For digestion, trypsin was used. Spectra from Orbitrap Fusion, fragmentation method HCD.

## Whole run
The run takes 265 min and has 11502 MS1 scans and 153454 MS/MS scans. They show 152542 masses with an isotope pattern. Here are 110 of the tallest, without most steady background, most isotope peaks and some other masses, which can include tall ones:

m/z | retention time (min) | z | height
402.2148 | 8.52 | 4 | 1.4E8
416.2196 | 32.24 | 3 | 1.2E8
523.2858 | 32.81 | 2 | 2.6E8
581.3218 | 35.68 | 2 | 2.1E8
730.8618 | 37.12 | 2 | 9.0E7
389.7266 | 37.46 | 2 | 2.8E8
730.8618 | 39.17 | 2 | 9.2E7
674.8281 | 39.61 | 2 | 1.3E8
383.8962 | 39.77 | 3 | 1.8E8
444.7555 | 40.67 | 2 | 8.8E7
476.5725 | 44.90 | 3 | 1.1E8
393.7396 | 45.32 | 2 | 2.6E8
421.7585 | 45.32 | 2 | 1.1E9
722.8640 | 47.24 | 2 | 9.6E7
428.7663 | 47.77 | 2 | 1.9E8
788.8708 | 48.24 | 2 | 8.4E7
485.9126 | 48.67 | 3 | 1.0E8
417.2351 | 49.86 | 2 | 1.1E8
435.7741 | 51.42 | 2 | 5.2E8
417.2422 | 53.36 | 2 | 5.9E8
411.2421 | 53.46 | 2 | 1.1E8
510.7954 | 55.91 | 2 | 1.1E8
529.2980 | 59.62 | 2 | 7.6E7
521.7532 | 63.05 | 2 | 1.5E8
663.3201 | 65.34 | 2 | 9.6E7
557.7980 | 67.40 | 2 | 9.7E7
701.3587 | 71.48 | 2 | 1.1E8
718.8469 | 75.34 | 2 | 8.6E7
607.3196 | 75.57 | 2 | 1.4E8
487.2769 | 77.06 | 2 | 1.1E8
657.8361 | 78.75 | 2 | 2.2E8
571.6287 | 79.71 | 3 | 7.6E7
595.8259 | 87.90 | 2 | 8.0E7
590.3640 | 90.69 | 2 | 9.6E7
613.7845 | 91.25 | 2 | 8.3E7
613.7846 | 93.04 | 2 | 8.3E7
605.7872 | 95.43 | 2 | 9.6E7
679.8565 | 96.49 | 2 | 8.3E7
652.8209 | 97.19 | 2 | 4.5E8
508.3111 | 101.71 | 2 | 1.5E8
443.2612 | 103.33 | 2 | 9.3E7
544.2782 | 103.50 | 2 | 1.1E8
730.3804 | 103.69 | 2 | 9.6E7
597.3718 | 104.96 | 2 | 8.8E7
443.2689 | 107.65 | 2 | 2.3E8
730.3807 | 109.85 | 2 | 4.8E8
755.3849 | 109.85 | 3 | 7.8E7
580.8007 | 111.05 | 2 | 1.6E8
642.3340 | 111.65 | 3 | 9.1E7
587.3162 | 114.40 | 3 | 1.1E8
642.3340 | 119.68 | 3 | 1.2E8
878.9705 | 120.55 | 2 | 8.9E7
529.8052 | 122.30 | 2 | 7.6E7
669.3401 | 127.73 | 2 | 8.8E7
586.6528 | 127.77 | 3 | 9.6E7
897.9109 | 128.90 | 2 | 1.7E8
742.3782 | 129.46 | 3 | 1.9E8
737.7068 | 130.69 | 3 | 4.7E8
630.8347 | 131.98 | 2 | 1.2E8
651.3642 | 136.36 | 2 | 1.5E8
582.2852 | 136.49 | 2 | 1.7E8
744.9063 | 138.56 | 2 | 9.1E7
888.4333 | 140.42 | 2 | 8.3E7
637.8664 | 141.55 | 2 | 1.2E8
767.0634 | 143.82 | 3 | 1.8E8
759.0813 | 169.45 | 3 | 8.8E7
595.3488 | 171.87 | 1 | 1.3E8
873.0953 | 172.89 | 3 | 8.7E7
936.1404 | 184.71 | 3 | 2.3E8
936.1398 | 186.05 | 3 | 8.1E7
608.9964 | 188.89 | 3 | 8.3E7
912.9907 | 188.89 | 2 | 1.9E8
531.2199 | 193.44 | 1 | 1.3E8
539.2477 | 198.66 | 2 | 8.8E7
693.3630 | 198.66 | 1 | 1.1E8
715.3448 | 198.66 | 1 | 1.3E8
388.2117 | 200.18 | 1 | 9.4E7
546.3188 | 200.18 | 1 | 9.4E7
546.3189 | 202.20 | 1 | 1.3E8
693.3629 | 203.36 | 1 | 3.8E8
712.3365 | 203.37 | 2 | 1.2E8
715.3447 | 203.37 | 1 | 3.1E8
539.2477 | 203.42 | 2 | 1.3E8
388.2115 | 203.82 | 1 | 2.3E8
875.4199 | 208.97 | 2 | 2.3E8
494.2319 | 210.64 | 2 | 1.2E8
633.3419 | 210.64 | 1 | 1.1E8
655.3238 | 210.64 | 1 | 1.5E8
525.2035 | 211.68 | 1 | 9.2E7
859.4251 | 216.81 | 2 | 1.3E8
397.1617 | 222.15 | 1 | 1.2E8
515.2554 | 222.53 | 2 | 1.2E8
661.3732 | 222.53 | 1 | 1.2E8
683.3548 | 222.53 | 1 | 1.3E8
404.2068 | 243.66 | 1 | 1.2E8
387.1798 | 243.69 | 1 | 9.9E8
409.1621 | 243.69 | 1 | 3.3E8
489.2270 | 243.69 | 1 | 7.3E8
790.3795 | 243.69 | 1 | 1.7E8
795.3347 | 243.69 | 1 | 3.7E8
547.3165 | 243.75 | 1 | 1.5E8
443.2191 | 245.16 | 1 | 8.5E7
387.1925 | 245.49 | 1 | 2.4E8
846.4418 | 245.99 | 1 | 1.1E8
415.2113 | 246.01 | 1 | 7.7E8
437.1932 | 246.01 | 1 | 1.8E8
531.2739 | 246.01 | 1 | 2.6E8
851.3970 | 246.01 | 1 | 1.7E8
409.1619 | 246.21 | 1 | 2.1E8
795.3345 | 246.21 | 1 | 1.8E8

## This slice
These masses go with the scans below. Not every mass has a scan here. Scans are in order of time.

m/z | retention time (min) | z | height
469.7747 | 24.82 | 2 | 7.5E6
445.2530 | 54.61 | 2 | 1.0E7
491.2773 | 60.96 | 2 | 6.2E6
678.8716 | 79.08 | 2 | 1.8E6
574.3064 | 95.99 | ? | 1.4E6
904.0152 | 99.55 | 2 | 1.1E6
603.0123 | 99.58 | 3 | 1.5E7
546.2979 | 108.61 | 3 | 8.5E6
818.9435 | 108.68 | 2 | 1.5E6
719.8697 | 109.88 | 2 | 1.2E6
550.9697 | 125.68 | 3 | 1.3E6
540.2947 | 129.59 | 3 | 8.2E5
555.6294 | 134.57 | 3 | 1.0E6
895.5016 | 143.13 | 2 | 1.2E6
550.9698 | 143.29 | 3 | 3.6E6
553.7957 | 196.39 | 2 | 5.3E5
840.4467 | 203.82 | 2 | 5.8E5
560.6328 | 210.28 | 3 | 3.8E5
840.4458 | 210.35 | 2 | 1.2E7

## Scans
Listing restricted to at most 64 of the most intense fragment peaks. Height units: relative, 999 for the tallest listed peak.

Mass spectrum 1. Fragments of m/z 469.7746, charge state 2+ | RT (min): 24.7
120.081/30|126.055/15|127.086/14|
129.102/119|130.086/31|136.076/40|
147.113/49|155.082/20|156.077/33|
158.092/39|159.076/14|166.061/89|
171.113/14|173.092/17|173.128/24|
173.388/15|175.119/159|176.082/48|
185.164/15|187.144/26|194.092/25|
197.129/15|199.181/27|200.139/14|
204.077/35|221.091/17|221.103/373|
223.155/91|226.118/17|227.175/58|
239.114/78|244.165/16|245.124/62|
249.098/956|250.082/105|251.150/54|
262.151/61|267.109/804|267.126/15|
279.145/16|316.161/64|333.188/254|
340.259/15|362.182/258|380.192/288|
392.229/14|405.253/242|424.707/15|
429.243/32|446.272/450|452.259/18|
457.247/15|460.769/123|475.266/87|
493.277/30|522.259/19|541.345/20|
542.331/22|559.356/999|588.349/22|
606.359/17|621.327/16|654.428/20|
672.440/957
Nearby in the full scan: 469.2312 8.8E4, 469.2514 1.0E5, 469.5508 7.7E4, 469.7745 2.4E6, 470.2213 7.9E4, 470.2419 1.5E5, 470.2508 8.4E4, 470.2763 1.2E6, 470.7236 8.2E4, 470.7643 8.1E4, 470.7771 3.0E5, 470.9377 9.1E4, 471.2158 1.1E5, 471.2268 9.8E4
Candidate: EHILLASR [very high]
Peak identities: 158.092 is y1-NH3, 159.076 is int(AS), 175.119 is y1, 199.181 is int(IL-CO), 223.155 is int(HI-CO), 227.175 is int(IL), 239.114 is a2, 245.124 is y2-NH3, 249.098 is b2-H2O, 251.150 is int(HI), 262.151 is y2, 267.109 is b2, 316.161 is y3-NH3, 333.188 is y3, 340.259 is int(ILL), 362.182 is b3-H2O, 380.192 is b3, 405.253 is y7++, 429.243 is y4-NH3, 446.272 is y4, 460.769 is parent-H2O++, 475.266 is b4-H2O, 493.277 is b4, 541.345 is y5-H2O, 542.331 is y5-NH3, 559.356 is y5, 588.349 is b5-H2O, 606.359 is b5, 654.428 is y6-H2O, 672.440 is y6

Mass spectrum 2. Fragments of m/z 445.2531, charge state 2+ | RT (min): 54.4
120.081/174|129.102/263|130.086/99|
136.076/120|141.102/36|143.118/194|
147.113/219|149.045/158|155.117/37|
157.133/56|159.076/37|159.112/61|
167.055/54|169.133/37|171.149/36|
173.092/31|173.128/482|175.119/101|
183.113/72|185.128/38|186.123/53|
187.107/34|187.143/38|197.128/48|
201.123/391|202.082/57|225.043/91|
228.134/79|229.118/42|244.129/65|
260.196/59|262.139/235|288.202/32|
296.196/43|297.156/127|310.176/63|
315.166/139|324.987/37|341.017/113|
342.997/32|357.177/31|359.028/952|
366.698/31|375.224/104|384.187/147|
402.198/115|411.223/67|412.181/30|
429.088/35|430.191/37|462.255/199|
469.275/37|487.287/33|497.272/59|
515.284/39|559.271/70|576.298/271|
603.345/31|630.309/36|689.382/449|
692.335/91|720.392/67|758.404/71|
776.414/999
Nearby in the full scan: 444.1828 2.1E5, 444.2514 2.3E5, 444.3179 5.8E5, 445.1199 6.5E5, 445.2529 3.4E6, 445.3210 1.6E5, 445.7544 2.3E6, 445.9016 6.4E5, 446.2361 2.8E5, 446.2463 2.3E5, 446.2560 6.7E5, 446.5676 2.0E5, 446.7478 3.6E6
Candidate: ISLNSIDK [very high]
Peak identities: 129.102 is y1-H2O, 130.086 is y1-NH3, 147.113 is y1, 173.128 is a2, 183.113 is b2-H2O, 201.123 is b2, 202.082 is int(NS), 228.134 is int(LN), 229.118 is int(ID), 244.129 is y2-H2O, 262.139 is y2, 296.196 is b3-H2O, 297.156 is int(SLN-H2O), 315.166 is int(SLN), 375.224 is y3, 402.198 is int(SLNS), 411.223 is b4-NH3, 430.191 is int(NSID), 462.255 is y4, 487.287 is a5, 497.272 is b5-H2O, 515.284 is b5, 559.271 is y5-NH3, 576.298 is y5, 689.382 is y6, 758.404 is y7-H2O, 776.414 is y7

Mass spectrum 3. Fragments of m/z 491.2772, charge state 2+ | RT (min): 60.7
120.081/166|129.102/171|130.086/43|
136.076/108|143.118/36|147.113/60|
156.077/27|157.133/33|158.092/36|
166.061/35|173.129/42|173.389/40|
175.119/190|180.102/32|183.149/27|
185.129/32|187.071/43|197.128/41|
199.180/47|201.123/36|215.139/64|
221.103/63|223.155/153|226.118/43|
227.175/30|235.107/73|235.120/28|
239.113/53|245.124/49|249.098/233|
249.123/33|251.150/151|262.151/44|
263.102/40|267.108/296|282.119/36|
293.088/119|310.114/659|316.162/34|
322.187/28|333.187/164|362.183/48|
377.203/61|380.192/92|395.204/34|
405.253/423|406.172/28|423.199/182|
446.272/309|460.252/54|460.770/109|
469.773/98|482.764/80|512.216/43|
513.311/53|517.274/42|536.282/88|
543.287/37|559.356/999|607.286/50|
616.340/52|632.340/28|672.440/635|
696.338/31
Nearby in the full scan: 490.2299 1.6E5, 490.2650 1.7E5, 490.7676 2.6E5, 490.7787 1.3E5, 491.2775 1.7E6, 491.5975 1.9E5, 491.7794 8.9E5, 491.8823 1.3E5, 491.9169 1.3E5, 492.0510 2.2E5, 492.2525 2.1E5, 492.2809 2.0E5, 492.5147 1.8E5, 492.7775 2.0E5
Relative to scan 1, this peptide measures about 43.01 Da heavier. Recurring here: that scan's y1, y2, y3, y4, y5, y6 and y7++. Moved by the same mass: scan 1's b2 to 310.114, b3 to 423.199, b4 to 536.282.
Candidate: (carb)-EHILLASR [high]
Peak identities: 157.133 is int(LA-CO), 158.092 is y1-NH3, 175.119 is y1, 185.129 is int(LA), 199.180 is int(IL-CO), 223.155 is int(HI-CO), 227.175 is int(IL), 245.124 is y2-NH3, 251.150 is int(HI), 262.151 is y2, 282.119 is a2, 310.114 is b2, 316.162 is y3-NH3, 333.187 is y3, 395.204 is a3, 405.253 is y7++, 423.199 is b3, 446.272 is y4, 482.764 is parent-NH3++, 536.282 is b4, 559.356 is y5, 672.440 is y6

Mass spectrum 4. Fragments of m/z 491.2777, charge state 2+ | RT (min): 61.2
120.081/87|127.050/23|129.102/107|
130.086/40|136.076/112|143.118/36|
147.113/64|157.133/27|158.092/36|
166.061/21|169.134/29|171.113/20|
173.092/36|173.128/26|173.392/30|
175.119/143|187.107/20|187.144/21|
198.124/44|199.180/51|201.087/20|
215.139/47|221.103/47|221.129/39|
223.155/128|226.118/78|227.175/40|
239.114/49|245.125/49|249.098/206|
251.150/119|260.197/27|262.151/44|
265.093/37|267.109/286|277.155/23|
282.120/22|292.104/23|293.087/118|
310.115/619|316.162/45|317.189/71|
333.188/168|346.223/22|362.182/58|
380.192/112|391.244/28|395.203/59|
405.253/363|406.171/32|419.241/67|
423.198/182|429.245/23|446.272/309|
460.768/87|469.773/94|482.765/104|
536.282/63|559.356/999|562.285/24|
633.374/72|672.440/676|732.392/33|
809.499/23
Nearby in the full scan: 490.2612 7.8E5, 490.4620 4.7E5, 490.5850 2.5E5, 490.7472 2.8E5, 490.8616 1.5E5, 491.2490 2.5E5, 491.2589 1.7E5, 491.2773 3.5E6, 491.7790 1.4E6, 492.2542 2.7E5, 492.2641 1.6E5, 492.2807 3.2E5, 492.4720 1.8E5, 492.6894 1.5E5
The same precursor as scan 3 and at about the same time. Recurring here: scan 3's b4, y1, y2, y3, y4, y5, y6 and y7++.
Candidate: (carb)-EHILLASR [high]
Peak identities: 158.092 is y1-NH3, 175.119 is y1, 199.180 is int(IL-CO), 223.155 is int(HI-CO), 227.175 is int(IL), 245.125 is y2-NH3, 251.150 is int(HI), 262.151 is y2, 282.120 is a2, 292.104 is b2-H2O, 310.115 is b2, 316.162 is y3-NH3, 333.188 is y3, 395.203 is a3, 405.253 is y7++, 423.198 is b3, 429.245 is y4-NH3, 446.272 is y4, 482.765 is parent-NH3++, 536.282 is b4, 559.356 is y5, 672.440 is y6, 809.499 is y7

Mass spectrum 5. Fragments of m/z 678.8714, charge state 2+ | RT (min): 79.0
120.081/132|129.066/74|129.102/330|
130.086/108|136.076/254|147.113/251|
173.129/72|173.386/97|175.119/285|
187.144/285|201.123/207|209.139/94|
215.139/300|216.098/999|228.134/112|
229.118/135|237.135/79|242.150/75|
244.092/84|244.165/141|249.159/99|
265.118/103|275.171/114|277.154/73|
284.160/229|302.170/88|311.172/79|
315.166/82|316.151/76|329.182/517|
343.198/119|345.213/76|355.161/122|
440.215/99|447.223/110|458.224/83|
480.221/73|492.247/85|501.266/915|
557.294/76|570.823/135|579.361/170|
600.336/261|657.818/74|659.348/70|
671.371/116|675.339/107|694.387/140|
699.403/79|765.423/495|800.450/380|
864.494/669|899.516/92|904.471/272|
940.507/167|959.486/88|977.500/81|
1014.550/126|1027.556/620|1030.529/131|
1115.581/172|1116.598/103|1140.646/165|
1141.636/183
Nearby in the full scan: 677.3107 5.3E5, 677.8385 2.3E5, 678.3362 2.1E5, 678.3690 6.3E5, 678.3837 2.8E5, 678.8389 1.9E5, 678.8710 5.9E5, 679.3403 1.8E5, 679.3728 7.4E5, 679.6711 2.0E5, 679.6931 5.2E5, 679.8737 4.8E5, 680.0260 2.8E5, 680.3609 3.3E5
Candidate: AGITDVTVVPEQK [very high]
Peak identities: 129.066 is b2, 129.102 is y1-H2O, 130.086 is y1-NH3, 147.113 is y1, 242.150 is b3, 275.171 is y2, 316.151 is int(TDV), 343.198 is b4, 355.161 is int(PEQ), 440.215 is b5-H2O, 458.224 is b5, 501.266 is y4, 557.294 is b6, 600.336 is y5, 699.403 is y6, 800.450 is y7, 899.516 is y8, 1014.550 is y9

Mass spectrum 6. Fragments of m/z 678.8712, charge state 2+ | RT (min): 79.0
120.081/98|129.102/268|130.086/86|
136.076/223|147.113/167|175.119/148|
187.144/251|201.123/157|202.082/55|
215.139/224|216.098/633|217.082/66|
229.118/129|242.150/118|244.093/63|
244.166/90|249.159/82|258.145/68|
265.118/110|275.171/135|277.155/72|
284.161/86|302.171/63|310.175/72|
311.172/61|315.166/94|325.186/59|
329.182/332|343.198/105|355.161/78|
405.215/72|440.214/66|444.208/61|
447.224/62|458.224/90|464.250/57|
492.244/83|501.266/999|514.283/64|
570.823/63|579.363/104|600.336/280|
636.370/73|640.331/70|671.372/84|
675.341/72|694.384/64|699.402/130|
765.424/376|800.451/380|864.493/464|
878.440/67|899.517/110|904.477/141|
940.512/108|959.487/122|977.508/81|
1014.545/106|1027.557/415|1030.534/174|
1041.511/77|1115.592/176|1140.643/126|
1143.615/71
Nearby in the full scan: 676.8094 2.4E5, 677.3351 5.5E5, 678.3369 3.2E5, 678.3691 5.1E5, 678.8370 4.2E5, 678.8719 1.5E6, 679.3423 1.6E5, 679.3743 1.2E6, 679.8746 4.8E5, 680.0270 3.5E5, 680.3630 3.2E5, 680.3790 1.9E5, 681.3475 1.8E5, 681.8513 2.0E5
Same precursor as scan 5 and at about the same time. Recurring here: scan 5's y1, y2, y4, y5, y6, y7, y8 and y9.
Candidate: AGITDVTVVPEQK [very high]
Peak identities: 129.102 is y1-H2O, 130.086 is y1-NH3, 147.113 is y1, 242.150 is b3, 258.145 is y2-NH3, 275.171 is y2, 325.186 is b4-H2O, 343.198 is b4, 355.161 is int(PEQ), 440.214 is b5-H2O, 458.224 is b5, 501.266 is y4, 600.336 is y5, 640.331 is b7-H2O, 699.402 is y6, 800.451 is y7, 899.517 is y8, 1014.545 is y9, 1115.592 is y10
Looks chimeric with: TLIAGNIATAEGAR/2 at m/z 679.38, with 175.119 is y1, 215.139 is b2, 675.341 is y7, 959.487 is y10, 1030.534 is y11, 1143.615 is y12

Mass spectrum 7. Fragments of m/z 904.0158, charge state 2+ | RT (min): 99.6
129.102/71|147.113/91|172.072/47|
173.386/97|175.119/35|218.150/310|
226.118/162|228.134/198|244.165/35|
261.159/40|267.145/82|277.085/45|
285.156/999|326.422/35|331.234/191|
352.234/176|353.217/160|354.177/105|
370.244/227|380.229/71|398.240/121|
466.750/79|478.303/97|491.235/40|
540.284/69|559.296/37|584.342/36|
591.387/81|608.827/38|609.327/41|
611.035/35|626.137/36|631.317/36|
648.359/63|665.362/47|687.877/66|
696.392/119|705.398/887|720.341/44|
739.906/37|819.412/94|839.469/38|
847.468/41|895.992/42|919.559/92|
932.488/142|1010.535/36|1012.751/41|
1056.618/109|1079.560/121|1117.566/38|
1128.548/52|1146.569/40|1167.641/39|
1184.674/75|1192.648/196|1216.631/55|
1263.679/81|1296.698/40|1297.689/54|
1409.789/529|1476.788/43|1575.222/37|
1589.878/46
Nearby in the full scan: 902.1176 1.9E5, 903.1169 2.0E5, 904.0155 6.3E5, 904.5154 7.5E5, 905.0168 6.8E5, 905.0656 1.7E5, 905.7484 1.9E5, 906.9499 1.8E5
Candidate: INGIPQQHTQVLFIAK [very high]
Peak identities: 129.102 is y1-H2O, 147.113 is y1, 172.072 is int(NG), 218.150 is y2, 226.118 is int(PQ), 228.134 is b2, 261.159 is int(LF), 267.145 is b3-H2O, 285.156 is b3, 331.234 is y3, 354.177 is int(PQQ), 370.244 is a4, 380.229 is b4-H2O, 398.240 is b4, 478.303 is y4, 491.235 is int(PQQH), 559.296 is b10++, 591.387 is y5, 608.827 is b11++, 609.327 is b11++ iso1, 648.359 is y11-NH3++, 665.362 is b12++, 696.392 is y12-H2O++, 705.398 is y12++, 720.341 is int(PQQHTQ), 847.468 is y15++, 919.559 is y8, 1056.618 is y9, 1117.566 is b10, 1167.641 is y10-NH3, 1184.674 is y10, 1216.631 is b11, 1409.789 is y12, 1476.788 is b13, 1589.878 is b14

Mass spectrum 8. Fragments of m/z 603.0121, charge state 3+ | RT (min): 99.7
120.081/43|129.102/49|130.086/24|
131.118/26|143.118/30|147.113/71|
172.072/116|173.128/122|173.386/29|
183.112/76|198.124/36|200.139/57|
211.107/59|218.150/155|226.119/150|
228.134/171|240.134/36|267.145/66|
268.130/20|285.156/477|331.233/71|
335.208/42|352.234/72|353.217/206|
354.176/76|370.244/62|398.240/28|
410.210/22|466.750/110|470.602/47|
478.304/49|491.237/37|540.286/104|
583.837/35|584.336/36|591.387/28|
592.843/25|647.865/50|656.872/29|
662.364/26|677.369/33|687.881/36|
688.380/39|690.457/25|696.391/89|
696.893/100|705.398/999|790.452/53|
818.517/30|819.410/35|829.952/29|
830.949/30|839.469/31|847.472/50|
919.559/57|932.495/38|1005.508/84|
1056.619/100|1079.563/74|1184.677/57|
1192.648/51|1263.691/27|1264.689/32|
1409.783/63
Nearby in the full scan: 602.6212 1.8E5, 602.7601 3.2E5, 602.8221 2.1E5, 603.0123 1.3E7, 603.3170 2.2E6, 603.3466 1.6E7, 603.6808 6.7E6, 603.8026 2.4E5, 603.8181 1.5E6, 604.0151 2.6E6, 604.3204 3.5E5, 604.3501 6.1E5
The same neutral mass as scan 7, at another charge and at about the same time. Recurring here: scan 7's y4, y5, y8, y9, y10, y12, y12++ and y15++.
Candidate: INGIPQQHTQVLFIAK [very high]
Peak identities: 120.081 is F immonium, 129.102 is y1-H2O, 130.086 is y1-NH3, 147.113 is y1, 172.072 is int(NG), 198.124 is int(PQ-CO), 200.139 is a2, 211.107 is b2-NH3, 218.150 is y2, 226.119 is int(PQ), 228.134 is b2, 267.145 is b3-H2O, 268.130 is b3-NH3, 285.156 is b3, 331.233 is y3, 354.176 is int(PQQ), 370.244 is a4, 398.240 is b4, 478.304 is y4, 491.237 is int(PQQH), 583.837 is y10-H2O++, 584.336 is y10-H2O++ iso1, 591.387 is y5, 592.843 is y10++, 647.865 is y11-H2O++, 656.872 is y11++, 690.457 is y6, 696.391 is y12-H2O++, 696.893 is y12-H2O++ iso1, 705.398 is y12++, 790.452 is y14++, 818.517 is y7, 847.472 is y15++, 919.559 is y8, 1056.619 is y9, 1184.677 is y10, 1409.783 is y12

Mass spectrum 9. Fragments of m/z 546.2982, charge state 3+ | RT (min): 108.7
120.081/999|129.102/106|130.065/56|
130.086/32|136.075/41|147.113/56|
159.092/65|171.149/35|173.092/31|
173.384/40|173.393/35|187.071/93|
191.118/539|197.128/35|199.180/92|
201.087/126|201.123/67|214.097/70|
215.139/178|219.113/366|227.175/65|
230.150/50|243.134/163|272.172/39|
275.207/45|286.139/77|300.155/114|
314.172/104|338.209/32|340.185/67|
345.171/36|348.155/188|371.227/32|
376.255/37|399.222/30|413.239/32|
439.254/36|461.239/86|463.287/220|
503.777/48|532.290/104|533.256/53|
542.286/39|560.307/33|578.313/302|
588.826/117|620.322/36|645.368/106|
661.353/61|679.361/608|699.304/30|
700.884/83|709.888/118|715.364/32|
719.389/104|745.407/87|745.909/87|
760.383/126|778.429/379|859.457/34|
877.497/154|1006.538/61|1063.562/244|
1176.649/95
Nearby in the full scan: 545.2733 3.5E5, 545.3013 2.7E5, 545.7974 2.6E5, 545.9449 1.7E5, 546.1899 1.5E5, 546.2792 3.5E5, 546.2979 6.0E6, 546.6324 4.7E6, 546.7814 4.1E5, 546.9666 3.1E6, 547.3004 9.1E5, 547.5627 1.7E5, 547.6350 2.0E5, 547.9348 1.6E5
Candidate: FAELLGEVVTDSTKK [very high]
Peak identities: 120.081 is F immonium, 129.102 is y1-H2O, 130.086 is y1-NH3, 147.113 is y1, 173.092 is int(AE-CO), 187.071 is int(GE), 191.118 is a2, 199.180 is int(LL-CO), 201.087 is int(AE), 201.123 is int(VT), 215.139 is int(EL-CO), 219.113 is b2, 227.175 is int(LL), 230.150 is int(TK), 243.134 is int(EL), 275.207 is y2, 286.139 is int(GEV), 300.155 is int(LGE), 314.172 is int(AEL), 340.185 is y6++, 348.155 is b3, 376.255 is y3, 399.222 is int(LGEV), 413.239 is int(ELLG), 439.254 is y8++, 461.239 is b4, 463.287 is y4, 503.777 is y9++, 532.290 is y10++, 560.307 is y5-H2O, 578.313 is y5, 588.826 is y11++, 645.368 is y12++, 661.353 is y6-H2O, 679.361 is y6, 700.884 is y13-H2O++, 709.888 is y13++, 745.407 is y14++, 745.909 is y14++ iso1, 760.383 is b7, 778.429 is y7, 859.457 is b8, 877.497 is y8, 1006.538 is y9, 1063.562 is y10, 1176.649 is y11

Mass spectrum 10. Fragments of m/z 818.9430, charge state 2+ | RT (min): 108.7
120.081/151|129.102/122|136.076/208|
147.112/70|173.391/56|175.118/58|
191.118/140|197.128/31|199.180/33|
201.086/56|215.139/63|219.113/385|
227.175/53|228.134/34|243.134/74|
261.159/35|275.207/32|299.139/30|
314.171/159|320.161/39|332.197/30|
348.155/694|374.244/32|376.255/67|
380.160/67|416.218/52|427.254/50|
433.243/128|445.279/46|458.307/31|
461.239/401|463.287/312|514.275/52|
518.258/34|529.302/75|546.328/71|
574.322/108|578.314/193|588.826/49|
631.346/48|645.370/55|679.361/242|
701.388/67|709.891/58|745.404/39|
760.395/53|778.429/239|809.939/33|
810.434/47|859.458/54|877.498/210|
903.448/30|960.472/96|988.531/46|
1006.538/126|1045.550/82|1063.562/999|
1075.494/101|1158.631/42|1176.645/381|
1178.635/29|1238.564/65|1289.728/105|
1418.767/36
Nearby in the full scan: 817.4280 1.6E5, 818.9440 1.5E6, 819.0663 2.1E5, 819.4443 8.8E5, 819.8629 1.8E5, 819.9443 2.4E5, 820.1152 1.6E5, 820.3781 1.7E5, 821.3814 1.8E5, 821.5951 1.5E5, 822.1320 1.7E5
The same neutral mass as scan 9, at another charge and at about the same time. Shared peaks include scan 9's y8, y9, y10, y11, y11++, y12++, y13++ and y14++.
Candidate: FAELLGEVVTDSTKK [very high]
Peak identities: 120.081 is F immonium, 129.102 is y1-H2O, 147.112 is y1, 191.118 is a2, 199.180 is int(LL-CO), 201.086 is int(AE), 215.139 is int(EL-CO), 219.113 is b2, 227.175 is int(LL), 243.134 is int(EL), 275.207 is y2, 314.171 is int(AEL), 320.161 is a3, 348.155 is b3, 376.255 is y3, 427.254 is int(AELL), 433.243 is a4, 445.279 is y4-H2O, 461.239 is b4, 463.287 is y4, 546.328 is a5, 574.322 is b5, 578.314 is y5, 588.826 is y11++, 631.346 is b6, 645.370 is y12++, 679.361 is y6, 709.891 is y13++, 745.404 is y14++, 778.429 is y7, 809.939 is parent-H2O++, 810.434 is parent-NH3++, 859.458 is b8, 877.498 is y8, 988.531 is y9-H2O, 1006.538 is y9, 1045.550 is y10-H2O, 1063.562 is y10, 1158.631 is y11-H2O, 1176.645 is y11, 1289.728 is y12, 1418.767 is y13

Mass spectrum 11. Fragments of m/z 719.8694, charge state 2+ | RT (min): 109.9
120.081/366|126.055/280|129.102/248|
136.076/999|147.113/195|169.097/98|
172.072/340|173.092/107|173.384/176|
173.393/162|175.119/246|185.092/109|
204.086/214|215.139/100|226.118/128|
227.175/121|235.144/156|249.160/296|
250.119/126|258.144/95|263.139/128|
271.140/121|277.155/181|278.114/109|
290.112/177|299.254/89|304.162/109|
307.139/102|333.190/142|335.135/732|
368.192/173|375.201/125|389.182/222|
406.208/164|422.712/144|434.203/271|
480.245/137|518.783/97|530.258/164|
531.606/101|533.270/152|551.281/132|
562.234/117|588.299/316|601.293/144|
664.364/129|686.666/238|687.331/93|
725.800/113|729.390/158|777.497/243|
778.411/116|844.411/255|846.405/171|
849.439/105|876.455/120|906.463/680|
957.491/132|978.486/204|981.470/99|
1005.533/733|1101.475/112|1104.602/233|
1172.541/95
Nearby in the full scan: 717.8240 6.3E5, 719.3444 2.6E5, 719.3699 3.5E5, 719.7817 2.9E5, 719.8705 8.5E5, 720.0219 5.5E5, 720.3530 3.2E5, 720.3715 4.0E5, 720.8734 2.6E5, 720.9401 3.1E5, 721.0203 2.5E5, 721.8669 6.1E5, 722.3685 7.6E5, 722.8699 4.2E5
Candidate: GNYVVGANIAGFEK [very high]
Peak identities: 120.081 is F immonium, 129.102 is y1-H2O, 136.076 is Y immonium, 147.113 is y1, 172.072 is b2, 235.144 is int(YV-CO), 250.119 is int(NY-CO), 258.144 is y2-H2O, 263.139 is int(YV), 278.114 is int(NY), 307.139 is a3, 335.135 is b3, 406.208 is a4, 434.203 is b4, 480.245 is y4, 533.270 is b5, 551.281 is y5, 664.364 is y6, 778.411 is y7, 849.439 is y8, 906.463 is y9, 1005.533 is y10, 1104.602 is y11

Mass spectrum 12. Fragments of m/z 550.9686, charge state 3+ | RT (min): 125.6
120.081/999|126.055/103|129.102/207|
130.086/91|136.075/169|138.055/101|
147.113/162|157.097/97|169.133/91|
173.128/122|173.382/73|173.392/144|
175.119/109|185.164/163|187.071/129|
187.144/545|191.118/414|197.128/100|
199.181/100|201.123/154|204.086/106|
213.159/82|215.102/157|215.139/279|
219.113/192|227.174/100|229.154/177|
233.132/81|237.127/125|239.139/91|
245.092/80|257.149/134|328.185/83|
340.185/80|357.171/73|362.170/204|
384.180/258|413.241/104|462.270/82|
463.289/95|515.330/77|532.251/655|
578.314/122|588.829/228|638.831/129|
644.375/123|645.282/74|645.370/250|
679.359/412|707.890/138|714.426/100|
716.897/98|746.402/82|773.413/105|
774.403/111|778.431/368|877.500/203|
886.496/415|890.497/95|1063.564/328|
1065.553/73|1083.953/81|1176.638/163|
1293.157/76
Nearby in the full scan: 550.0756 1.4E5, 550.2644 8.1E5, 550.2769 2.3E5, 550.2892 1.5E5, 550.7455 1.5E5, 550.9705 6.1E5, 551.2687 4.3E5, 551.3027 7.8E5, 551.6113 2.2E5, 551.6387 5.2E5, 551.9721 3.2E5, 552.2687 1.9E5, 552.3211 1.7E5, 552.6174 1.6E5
Relative to scan 9, the neutral mass is about 14.01 Da heavier. The peaks in common include scan 9's y5, y6, y6++, y7, y8, y10, y11 and y11++. Shifted by that mass, divided by the ion's charge: that scan's b3 to 362.170, b7 to 774.403, y13++ to 716.897.
Candidate: FAE(me)LLGEVVTDSTKK [high]
Peak identities: 120.081 is F immonium, 129.102 is y1-H2O, 130.086 is y1-NH3, 147.113 is y1, 173.128 is int(VT-CO), 187.071 is int(GE), 191.118 is a2, 199.181 is int(LL-CO), 201.123 is int(VT), 215.102 is int(AE(me)), 219.113 is b2, 227.174 is int(LL), 229.154 is int(E(me)L-CO), 239.139 is int(E(me)L-H2O), 257.149 is int(E(me)L), 328.185 is int(AE(me)L), 340.185 is y6++, 362.170 is b3, 413.241 is int(LLGE), 463.289 is y4, 578.314 is y5, 588.829 is y11++, 645.370 is b6, 679.359 is y6, 707.890 is y13-H2O++, 716.897 is y13++, 774.403 is b7, 778.431 is y7, 877.500 is y8, 1063.564 is y10, 1176.638 is y11

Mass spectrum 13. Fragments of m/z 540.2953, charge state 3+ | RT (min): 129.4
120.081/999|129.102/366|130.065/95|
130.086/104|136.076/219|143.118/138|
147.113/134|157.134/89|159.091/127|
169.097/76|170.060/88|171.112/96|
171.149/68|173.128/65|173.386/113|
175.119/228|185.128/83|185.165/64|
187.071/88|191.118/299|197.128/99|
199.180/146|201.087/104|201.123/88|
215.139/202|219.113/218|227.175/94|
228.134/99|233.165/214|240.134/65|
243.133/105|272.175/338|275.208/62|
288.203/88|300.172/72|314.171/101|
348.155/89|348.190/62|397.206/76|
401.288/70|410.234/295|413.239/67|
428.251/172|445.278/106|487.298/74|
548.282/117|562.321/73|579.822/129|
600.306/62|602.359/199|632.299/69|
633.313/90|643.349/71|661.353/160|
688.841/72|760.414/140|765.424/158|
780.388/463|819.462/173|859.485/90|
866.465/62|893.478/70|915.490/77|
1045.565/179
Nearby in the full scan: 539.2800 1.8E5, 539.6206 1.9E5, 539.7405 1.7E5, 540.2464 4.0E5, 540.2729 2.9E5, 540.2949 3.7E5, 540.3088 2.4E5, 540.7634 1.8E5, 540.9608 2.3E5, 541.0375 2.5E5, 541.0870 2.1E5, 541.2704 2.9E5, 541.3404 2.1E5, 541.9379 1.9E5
Against scan 10, the neutral mass is about 18.01 Da lighter. The peaks in common include scan 10's b2, b3, y1 and y2. Shifted by that mass: that scan's y4 to 445.278, y6 to 661.353, y7 to 760.414, y8 to 859.485, y10 to 1045.565.
Candidate: FAELLGEVVTDS(-h2o)TKK [low]; else FAELLGEVVTDST(-h2o)KK [very low]; else FAELLGEVVTD(-h2o)STKK [very low]
Peak identities (top candidate): 120.081 is F immonium, 129.102 is y1-H2O, 130.086 is y1-NH3, 147.113 is y1, 191.118 is a2, 219.113 is b2, 275.208 is y2, 314.171 is int(AEL), 348.155 is b3, 413.239 is int(ELLG), 428.251 is y4-NH3, 445.278 is y4, 579.822 is y11++, 643.349 is y6-H2O, 661.353 is y6, 760.414 is y7, 859.485 is y8, 1045.565 is y10

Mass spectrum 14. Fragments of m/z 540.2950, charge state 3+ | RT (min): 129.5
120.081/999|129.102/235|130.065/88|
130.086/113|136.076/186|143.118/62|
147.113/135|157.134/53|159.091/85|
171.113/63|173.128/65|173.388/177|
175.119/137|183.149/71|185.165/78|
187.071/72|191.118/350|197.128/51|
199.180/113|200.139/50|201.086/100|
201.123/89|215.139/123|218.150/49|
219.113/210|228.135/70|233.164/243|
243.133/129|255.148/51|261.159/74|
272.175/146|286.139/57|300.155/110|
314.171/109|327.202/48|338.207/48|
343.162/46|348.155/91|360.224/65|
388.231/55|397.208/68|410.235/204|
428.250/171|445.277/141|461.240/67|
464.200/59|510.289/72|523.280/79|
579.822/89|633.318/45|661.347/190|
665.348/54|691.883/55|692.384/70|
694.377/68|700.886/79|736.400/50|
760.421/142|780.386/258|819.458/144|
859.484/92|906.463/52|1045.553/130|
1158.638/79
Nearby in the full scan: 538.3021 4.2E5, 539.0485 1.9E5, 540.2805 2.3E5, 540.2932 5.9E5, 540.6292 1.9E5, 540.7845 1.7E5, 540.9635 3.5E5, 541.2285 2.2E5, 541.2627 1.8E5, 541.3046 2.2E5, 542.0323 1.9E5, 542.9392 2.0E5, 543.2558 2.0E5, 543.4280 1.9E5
Compared with scan 10, the neutral mass is about 18.01 Da lighter. Recurring here: that scan's b2, b3, b4 and y1. Shifted by that mass: scan 10's y4 to 445.277, y6 to 661.347, y7 to 760.421, y8 to 859.484, y10 to 1045.553.
Candidate: FAELLGEVVTDS(-h2o)TKK [low]; else FAELLGEVVTDST(-h2o)KK [very low]; else FAELLGEVVTD(-h2o)STKK [very low]
Peak identities (top candidate): 120.081 is F immonium, 129.102 is y1-H2O, 130.086 is y1-NH3, 143.118 is int(LG-CO), 147.113 is y1, 171.113 is int(LG), 173.128 is int(VT-CO), 187.071 is int(GE), 191.118 is a2, 201.086 is int(AE), 201.123 is int(VT), 215.139 is int(EL-CO), 219.113 is b2, 243.133 is int(EL), 286.139 is int(GEV), 300.155 is int(LGE), 314.171 is int(AEL), 348.155 is b3, 428.250 is y4-NH3, 445.277 is y4, 461.240 is b4, 523.280 is y10++, 579.822 is y11++, 661.347 is y6, 691.883 is y13-H2O++, 692.384 is y13-H2O++ iso1, 700.886 is y13++, 736.400 is y14++, 760.421 is y7, 859.484 is y8, 1045.553 is y10, 1158.638 is y11

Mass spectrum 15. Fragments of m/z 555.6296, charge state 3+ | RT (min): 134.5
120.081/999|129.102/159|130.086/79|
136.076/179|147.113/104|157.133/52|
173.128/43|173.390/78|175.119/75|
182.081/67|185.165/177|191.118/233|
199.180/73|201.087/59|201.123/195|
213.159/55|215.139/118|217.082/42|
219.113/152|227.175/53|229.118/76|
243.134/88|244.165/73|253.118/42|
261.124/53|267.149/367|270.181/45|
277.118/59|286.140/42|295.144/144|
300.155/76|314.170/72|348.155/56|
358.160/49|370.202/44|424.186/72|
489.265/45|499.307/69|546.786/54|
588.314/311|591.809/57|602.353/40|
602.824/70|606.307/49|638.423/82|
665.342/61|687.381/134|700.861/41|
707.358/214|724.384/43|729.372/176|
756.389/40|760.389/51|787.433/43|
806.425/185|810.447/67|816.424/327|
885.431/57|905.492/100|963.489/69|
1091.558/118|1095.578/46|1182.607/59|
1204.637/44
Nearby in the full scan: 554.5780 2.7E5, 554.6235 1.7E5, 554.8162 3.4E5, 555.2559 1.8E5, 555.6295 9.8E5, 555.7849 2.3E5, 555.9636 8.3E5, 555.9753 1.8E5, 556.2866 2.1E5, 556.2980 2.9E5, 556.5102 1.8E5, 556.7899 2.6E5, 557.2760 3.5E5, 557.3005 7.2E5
Relative to scan 9, this peptide measures about 27.99 Da heavier. Shared peaks include scan 9's b2, b3, b7 and y1. Moved by the same mass: that scan's y5 to 606.307, y6 to 707.358, y7 to 806.425, y8 to 905.492, y10 to 1091.558.
Candidate: FAELLGEVVTDS(fo)TKK [low]; else FAELLGEVVTDST(fo)KK [very low]
Peak identities (top candidate): 120.081 is F immonium, 129.102 is y1-H2O, 130.086 is y1-NH3, 147.113 is y1, 191.118 is a2, 219.113 is b2, 286.140 is int(GEV), 295.144 is y5-NH3++, 300.155 is int(LGE), 314.170 is int(AEL), 348.155 is b3, 602.824 is y11++, 606.307 is y5, 707.358 is y6, 760.389 is b7, 806.425 is y7, 905.492 is y8, 1091.558 is y10, 1204.637 is y11

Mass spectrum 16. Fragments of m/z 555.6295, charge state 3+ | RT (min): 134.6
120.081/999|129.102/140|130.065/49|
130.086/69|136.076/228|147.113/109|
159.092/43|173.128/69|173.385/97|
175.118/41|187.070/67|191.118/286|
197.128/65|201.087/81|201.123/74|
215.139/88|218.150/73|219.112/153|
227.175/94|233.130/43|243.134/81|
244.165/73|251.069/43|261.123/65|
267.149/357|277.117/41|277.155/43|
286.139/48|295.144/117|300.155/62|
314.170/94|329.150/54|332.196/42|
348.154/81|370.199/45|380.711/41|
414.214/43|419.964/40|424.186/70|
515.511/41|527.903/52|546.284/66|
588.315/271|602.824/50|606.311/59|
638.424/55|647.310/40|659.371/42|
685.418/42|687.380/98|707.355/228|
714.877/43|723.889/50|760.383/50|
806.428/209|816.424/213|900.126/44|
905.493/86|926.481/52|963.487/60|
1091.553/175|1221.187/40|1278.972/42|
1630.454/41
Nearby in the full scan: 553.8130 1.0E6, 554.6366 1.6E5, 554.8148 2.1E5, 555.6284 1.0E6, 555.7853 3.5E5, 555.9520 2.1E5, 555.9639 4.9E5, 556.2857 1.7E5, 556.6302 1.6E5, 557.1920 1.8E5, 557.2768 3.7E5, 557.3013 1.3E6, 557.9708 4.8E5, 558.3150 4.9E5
Against scan 9, this peptide measures about 27.99 Da heavier. Recurring here: scan 9's b2, b3, b7 and y1. Moved by the same mass: that scan's y5 to 606.311, y6 to 707.355, y7 to 806.428, y8 to 905.493, y10 to 1091.553.
Candidate: FAELLGEVVTDS(fo)TKK [low]; else FAELLGEVVTDST(fo)KK [very low]
Peak identities (top candidate): 120.081 is F immonium, 129.102 is y1-H2O, 130.086 is y1-NH3, 147.113 is y1, 173.128 is int(VT-CO), 187.070 is int(GE), 191.118 is a2, 201.087 is int(AE), 201.123 is int(VT), 215.139 is int(EL-CO), 219.112 is b2, 227.175 is int(LL), 243.134 is int(EL), 286.139 is int(GEV), 295.144 is y5-NH3++, 300.155 is int(LGE), 314.170 is int(AEL), 348.154 is b3, 546.284 is y10++, 602.824 is y11++, 606.311 is y5, 659.371 is y12++, 707.355 is y6, 714.877 is y13-H2O++, 723.889 is y13++, 760.383 is b7, 806.428 is y7, 905.493 is y8, 1091.553 is y10

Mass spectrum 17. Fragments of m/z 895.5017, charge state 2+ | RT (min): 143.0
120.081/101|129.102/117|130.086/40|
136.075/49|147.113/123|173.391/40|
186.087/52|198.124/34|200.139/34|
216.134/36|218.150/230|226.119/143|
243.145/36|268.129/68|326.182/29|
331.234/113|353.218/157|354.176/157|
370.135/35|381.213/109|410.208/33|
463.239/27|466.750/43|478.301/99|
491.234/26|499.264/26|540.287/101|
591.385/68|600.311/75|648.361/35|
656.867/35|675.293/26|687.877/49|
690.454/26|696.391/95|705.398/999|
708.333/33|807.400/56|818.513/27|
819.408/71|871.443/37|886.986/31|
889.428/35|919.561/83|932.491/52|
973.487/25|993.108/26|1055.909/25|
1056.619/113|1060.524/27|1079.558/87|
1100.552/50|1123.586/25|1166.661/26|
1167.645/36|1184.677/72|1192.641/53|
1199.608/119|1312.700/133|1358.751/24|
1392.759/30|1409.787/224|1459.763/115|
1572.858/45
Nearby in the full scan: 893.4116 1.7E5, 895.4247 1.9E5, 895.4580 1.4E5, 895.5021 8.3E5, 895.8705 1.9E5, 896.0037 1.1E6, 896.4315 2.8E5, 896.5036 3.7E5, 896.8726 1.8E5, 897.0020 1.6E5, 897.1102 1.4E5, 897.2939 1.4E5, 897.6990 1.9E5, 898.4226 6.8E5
Against scan 8, the neutral mass is about 17.03 Da lighter. The peaks in common include scan 8's y6, y7, y8, y9, y10, y11++, y12 and y12++. Shifted by that mass: scan 8's b3 to 268.129, b4 to 381.213.
Candidate: IN(-nh3)GIPQQHTQVLFIAK [moderate]
Peak identities: 120.081 is F immonium, 129.102 is y1-H2O, 130.086 is y1-NH3, 147.113 is y1, 198.124 is int(PQ-CO), 200.139 is y2-H2O, 218.150 is y2, 226.119 is int(PQ), 268.129 is b3, 331.234 is y3, 353.218 is a4, 354.176 is int(PQQ), 381.213 is b4, 478.301 is y4, 491.234 is int(PQQH), 591.385 is y5, 600.311 is b11++, 648.361 is y11-NH3++, 656.867 is y11++, 690.454 is y6, 696.391 is y12-H2O++, 705.398 is y12++, 818.513 is y7, 871.443 is b8, 886.986 is parent-NH3++, 919.561 is y8, 1056.619 is y9, 1100.552 is b10, 1166.661 is y10-H2O, 1167.645 is y10-NH3, 1184.677 is y10, 1199.608 is b11, 1312.700 is b12, 1392.759 is y12-NH3, 1409.787 is y12, 1459.763 is b13, 1572.858 is b14

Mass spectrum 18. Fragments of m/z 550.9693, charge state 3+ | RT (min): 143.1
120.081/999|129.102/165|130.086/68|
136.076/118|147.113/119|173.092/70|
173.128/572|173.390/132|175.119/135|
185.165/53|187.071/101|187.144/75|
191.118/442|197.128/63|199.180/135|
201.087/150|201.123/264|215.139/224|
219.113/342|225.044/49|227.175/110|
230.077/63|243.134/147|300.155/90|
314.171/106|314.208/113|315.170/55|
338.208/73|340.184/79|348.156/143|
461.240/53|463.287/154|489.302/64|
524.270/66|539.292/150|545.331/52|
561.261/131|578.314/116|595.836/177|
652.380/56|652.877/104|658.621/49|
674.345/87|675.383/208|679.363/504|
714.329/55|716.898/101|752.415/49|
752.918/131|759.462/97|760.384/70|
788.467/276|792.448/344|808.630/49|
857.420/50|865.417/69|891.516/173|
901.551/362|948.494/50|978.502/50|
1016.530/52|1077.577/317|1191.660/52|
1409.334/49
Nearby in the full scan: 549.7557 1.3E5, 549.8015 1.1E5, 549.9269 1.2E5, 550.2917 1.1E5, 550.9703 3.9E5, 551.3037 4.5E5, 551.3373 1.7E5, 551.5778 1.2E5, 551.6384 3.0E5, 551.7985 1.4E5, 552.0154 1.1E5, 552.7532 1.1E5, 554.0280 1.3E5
Candidate: unidentified

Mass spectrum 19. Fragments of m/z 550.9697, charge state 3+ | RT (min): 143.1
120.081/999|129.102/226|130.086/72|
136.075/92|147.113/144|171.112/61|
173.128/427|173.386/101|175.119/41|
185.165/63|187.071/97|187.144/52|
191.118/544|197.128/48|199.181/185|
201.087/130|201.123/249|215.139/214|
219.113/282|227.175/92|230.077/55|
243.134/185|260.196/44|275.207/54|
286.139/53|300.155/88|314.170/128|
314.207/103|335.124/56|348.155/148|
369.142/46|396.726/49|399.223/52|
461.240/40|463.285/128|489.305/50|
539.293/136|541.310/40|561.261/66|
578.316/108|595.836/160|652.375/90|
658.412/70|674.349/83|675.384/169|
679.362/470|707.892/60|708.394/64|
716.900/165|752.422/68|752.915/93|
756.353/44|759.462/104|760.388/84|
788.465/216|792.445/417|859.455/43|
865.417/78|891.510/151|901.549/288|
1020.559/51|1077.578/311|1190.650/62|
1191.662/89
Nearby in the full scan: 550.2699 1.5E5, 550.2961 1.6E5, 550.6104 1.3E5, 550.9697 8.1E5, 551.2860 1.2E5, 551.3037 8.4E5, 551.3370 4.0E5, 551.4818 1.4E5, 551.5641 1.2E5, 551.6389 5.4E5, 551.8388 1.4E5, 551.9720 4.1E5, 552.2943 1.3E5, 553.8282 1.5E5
Candidate: no peptide assigned

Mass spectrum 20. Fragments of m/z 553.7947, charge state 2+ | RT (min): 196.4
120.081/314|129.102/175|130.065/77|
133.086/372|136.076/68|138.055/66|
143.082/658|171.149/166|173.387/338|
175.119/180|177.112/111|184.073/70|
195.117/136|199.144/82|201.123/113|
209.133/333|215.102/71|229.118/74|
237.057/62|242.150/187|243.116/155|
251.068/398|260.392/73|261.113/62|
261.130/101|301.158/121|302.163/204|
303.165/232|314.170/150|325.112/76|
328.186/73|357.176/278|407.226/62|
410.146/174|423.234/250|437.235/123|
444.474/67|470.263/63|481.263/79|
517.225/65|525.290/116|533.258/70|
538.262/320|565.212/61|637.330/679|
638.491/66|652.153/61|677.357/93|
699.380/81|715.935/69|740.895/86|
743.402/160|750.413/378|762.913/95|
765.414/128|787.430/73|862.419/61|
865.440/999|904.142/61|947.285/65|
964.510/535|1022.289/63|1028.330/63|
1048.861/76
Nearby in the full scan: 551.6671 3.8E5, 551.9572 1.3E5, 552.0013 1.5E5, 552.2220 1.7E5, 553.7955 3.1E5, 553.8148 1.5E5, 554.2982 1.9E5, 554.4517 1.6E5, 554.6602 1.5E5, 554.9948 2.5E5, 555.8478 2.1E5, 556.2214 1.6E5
Candidate: (carb)-VVDIVDTFR [high]
Peak identities: 120.081 is F immonium, 143.082 is b1, 175.119 is y1, 201.123 is int(DI-CO), 215.102 is int(VD), 229.118 is int(DI), 242.150 is b2, 328.186 is int(VDI), 357.176 is b3, 423.234 is y3, 470.263 is b4, 538.262 is y4, 637.330 is y5, 750.413 is y6, 865.440 is y7, 964.510 is y8

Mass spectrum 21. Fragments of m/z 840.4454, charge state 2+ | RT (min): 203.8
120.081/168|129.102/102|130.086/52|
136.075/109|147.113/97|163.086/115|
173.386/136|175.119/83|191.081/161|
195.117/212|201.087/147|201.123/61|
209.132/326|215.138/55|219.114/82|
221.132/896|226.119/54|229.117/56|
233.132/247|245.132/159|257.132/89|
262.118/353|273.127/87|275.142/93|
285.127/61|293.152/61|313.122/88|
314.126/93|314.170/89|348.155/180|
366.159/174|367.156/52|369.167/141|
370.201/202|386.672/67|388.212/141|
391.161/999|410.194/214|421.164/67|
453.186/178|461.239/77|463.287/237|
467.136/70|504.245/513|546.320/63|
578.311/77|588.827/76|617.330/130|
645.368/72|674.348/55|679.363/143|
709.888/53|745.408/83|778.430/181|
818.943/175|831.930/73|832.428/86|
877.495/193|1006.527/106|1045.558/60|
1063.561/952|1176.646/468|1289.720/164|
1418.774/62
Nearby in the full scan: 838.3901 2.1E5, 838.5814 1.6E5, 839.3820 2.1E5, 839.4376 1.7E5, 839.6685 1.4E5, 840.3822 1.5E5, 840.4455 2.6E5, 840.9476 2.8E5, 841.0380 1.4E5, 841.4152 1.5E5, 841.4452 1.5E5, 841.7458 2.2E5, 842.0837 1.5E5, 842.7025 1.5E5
Compared with scan 9, this peptide measures about 43.00 Da heavier. The peaks in common include that scan's y7, y8, y10, y11, y11++, y12++, y13++ and y14++. Moved by the same mass: scan 9's b2 to 262.118, b3 to 391.161, b4 to 504.245.
Candidate: (carb)-FAELLGEVVTDSTKK [high]
Peak identities: 120.081 is F immonium, 129.102 is y1-H2O, 130.086 is y1-NH3, 147.113 is y1, 163.086 is a1, 191.081 is b1, 201.087 is int(AE), 201.123 is int(VT), 229.117 is int(EV), 262.118 is b2, 314.170 is int(AEL), 391.161 is b3, 463.287 is y4, 504.245 is b4, 578.311 is y5, 588.827 is y11++, 617.330 is b5, 645.368 is y12++, 674.348 is b6, 679.363 is y6, 709.888 is y13++, 745.408 is y14++, 778.430 is y7, 831.930 is parent-NH3++, 832.428 is parent-NH3++ iso1, 877.495 is y8, 1045.558 is y10-H2O, 1063.561 is y10, 1176.646 is y11, 1289.720 is y12, 1418.774 is y13

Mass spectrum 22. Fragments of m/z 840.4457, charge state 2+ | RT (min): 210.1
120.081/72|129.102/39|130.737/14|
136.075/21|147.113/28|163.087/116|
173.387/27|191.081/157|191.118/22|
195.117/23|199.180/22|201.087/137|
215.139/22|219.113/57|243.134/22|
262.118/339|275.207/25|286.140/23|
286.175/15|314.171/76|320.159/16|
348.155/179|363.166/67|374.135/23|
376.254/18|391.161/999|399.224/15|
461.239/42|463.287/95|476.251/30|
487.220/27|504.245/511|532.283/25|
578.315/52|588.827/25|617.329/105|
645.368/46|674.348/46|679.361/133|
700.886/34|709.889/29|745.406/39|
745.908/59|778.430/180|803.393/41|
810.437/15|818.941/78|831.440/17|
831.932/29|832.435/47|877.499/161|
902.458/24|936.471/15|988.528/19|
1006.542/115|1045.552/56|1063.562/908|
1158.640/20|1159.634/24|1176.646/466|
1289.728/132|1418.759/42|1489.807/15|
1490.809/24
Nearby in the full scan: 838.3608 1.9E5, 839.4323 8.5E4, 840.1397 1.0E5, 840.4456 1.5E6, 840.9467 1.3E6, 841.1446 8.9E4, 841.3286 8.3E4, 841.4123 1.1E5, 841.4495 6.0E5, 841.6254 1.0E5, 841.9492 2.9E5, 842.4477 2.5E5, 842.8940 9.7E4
Same precursor as scan 21, but 6 min later. Shared peaks include scan 21's y8, y10, y11, y11++, y12, y12++, y13++ and y14++.
Candidate: (carb)-FAELLGEVVTDSTKK [high]
Peak identities: 120.081 is F immonium, 129.102 is y1-H2O, 147.113 is y1, 163.087 is a1, 191.081 is b1, 201.087 is int(AE), 215.139 is int(EL-CO), 243.134 is int(EL), 262.118 is b2, 275.207 is y2, 286.140 is int(GEV), 314.171 is int(AEL), 363.166 is a3, 376.254 is y3, 391.161 is b3, 399.224 is int(LGEV), 463.287 is y4, 476.251 is a4, 504.245 is b4, 532.283 is y10++, 578.315 is y5, 588.827 is y11++, 617.329 is b5, 645.368 is y12++, 674.348 is b6, 679.361 is y6, 700.886 is y13-H2O++, 709.889 is y13++, 745.406 is y14++, 745.908 is y14++ iso1, 778.430 is y7, 803.393 is b7, 831.440 is parent-H2O++, 831.932 is parent-NH3++, 832.435 is parent-NH3++ iso1, 877.499 is y8, 902.458 is b8, 988.528 is y9-H2O, 1006.542 is y9, 1045.552 is y10-H2O, 1063.562 is y10, 1158.640 is y11-H2O, 1159.634 is y11-H2O iso1, 1176.646 is y11, 1289.728 is y12, 1489.807 is y14, 1490.809 is y14 iso1

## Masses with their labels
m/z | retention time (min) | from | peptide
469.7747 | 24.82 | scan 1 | EHILLASR
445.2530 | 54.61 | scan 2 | ISLNSIDK
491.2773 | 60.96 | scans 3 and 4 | (carb)-EHILLASR
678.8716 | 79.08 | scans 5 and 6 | AGITDVTVVPEQK
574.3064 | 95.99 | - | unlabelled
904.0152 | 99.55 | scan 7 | INGIPQQHTQVLFIAK
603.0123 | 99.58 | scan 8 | INGIPQQHTQVLFIAK
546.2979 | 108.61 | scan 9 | FAELLGEVVTDSTKK
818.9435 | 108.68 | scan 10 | FAELLGEVVTDSTKK
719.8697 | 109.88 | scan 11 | GNYVVGANIAGFEK
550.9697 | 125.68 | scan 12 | FAE(me)LLGEVVTDSTKK
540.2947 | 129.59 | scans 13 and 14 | FAELLGEVVTDS(-h2o)TKK (site uncertain)
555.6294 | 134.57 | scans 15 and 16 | FAELLGEVVTDS(fo)TKK (site uncertain)
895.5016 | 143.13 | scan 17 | IN(-nh3)GIPQQHTQVLFIAK (uncertain)
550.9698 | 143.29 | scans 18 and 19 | unlabelled
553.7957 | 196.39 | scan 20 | (carb)-VVDIVDTFR
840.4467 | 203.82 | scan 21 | (carb)-FAELLGEVVTDSTKK
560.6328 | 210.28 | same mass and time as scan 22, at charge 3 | (carb)-FAELLGEVVTDSTKK
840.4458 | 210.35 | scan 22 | (carb)-FAELLGEVVTDSTKK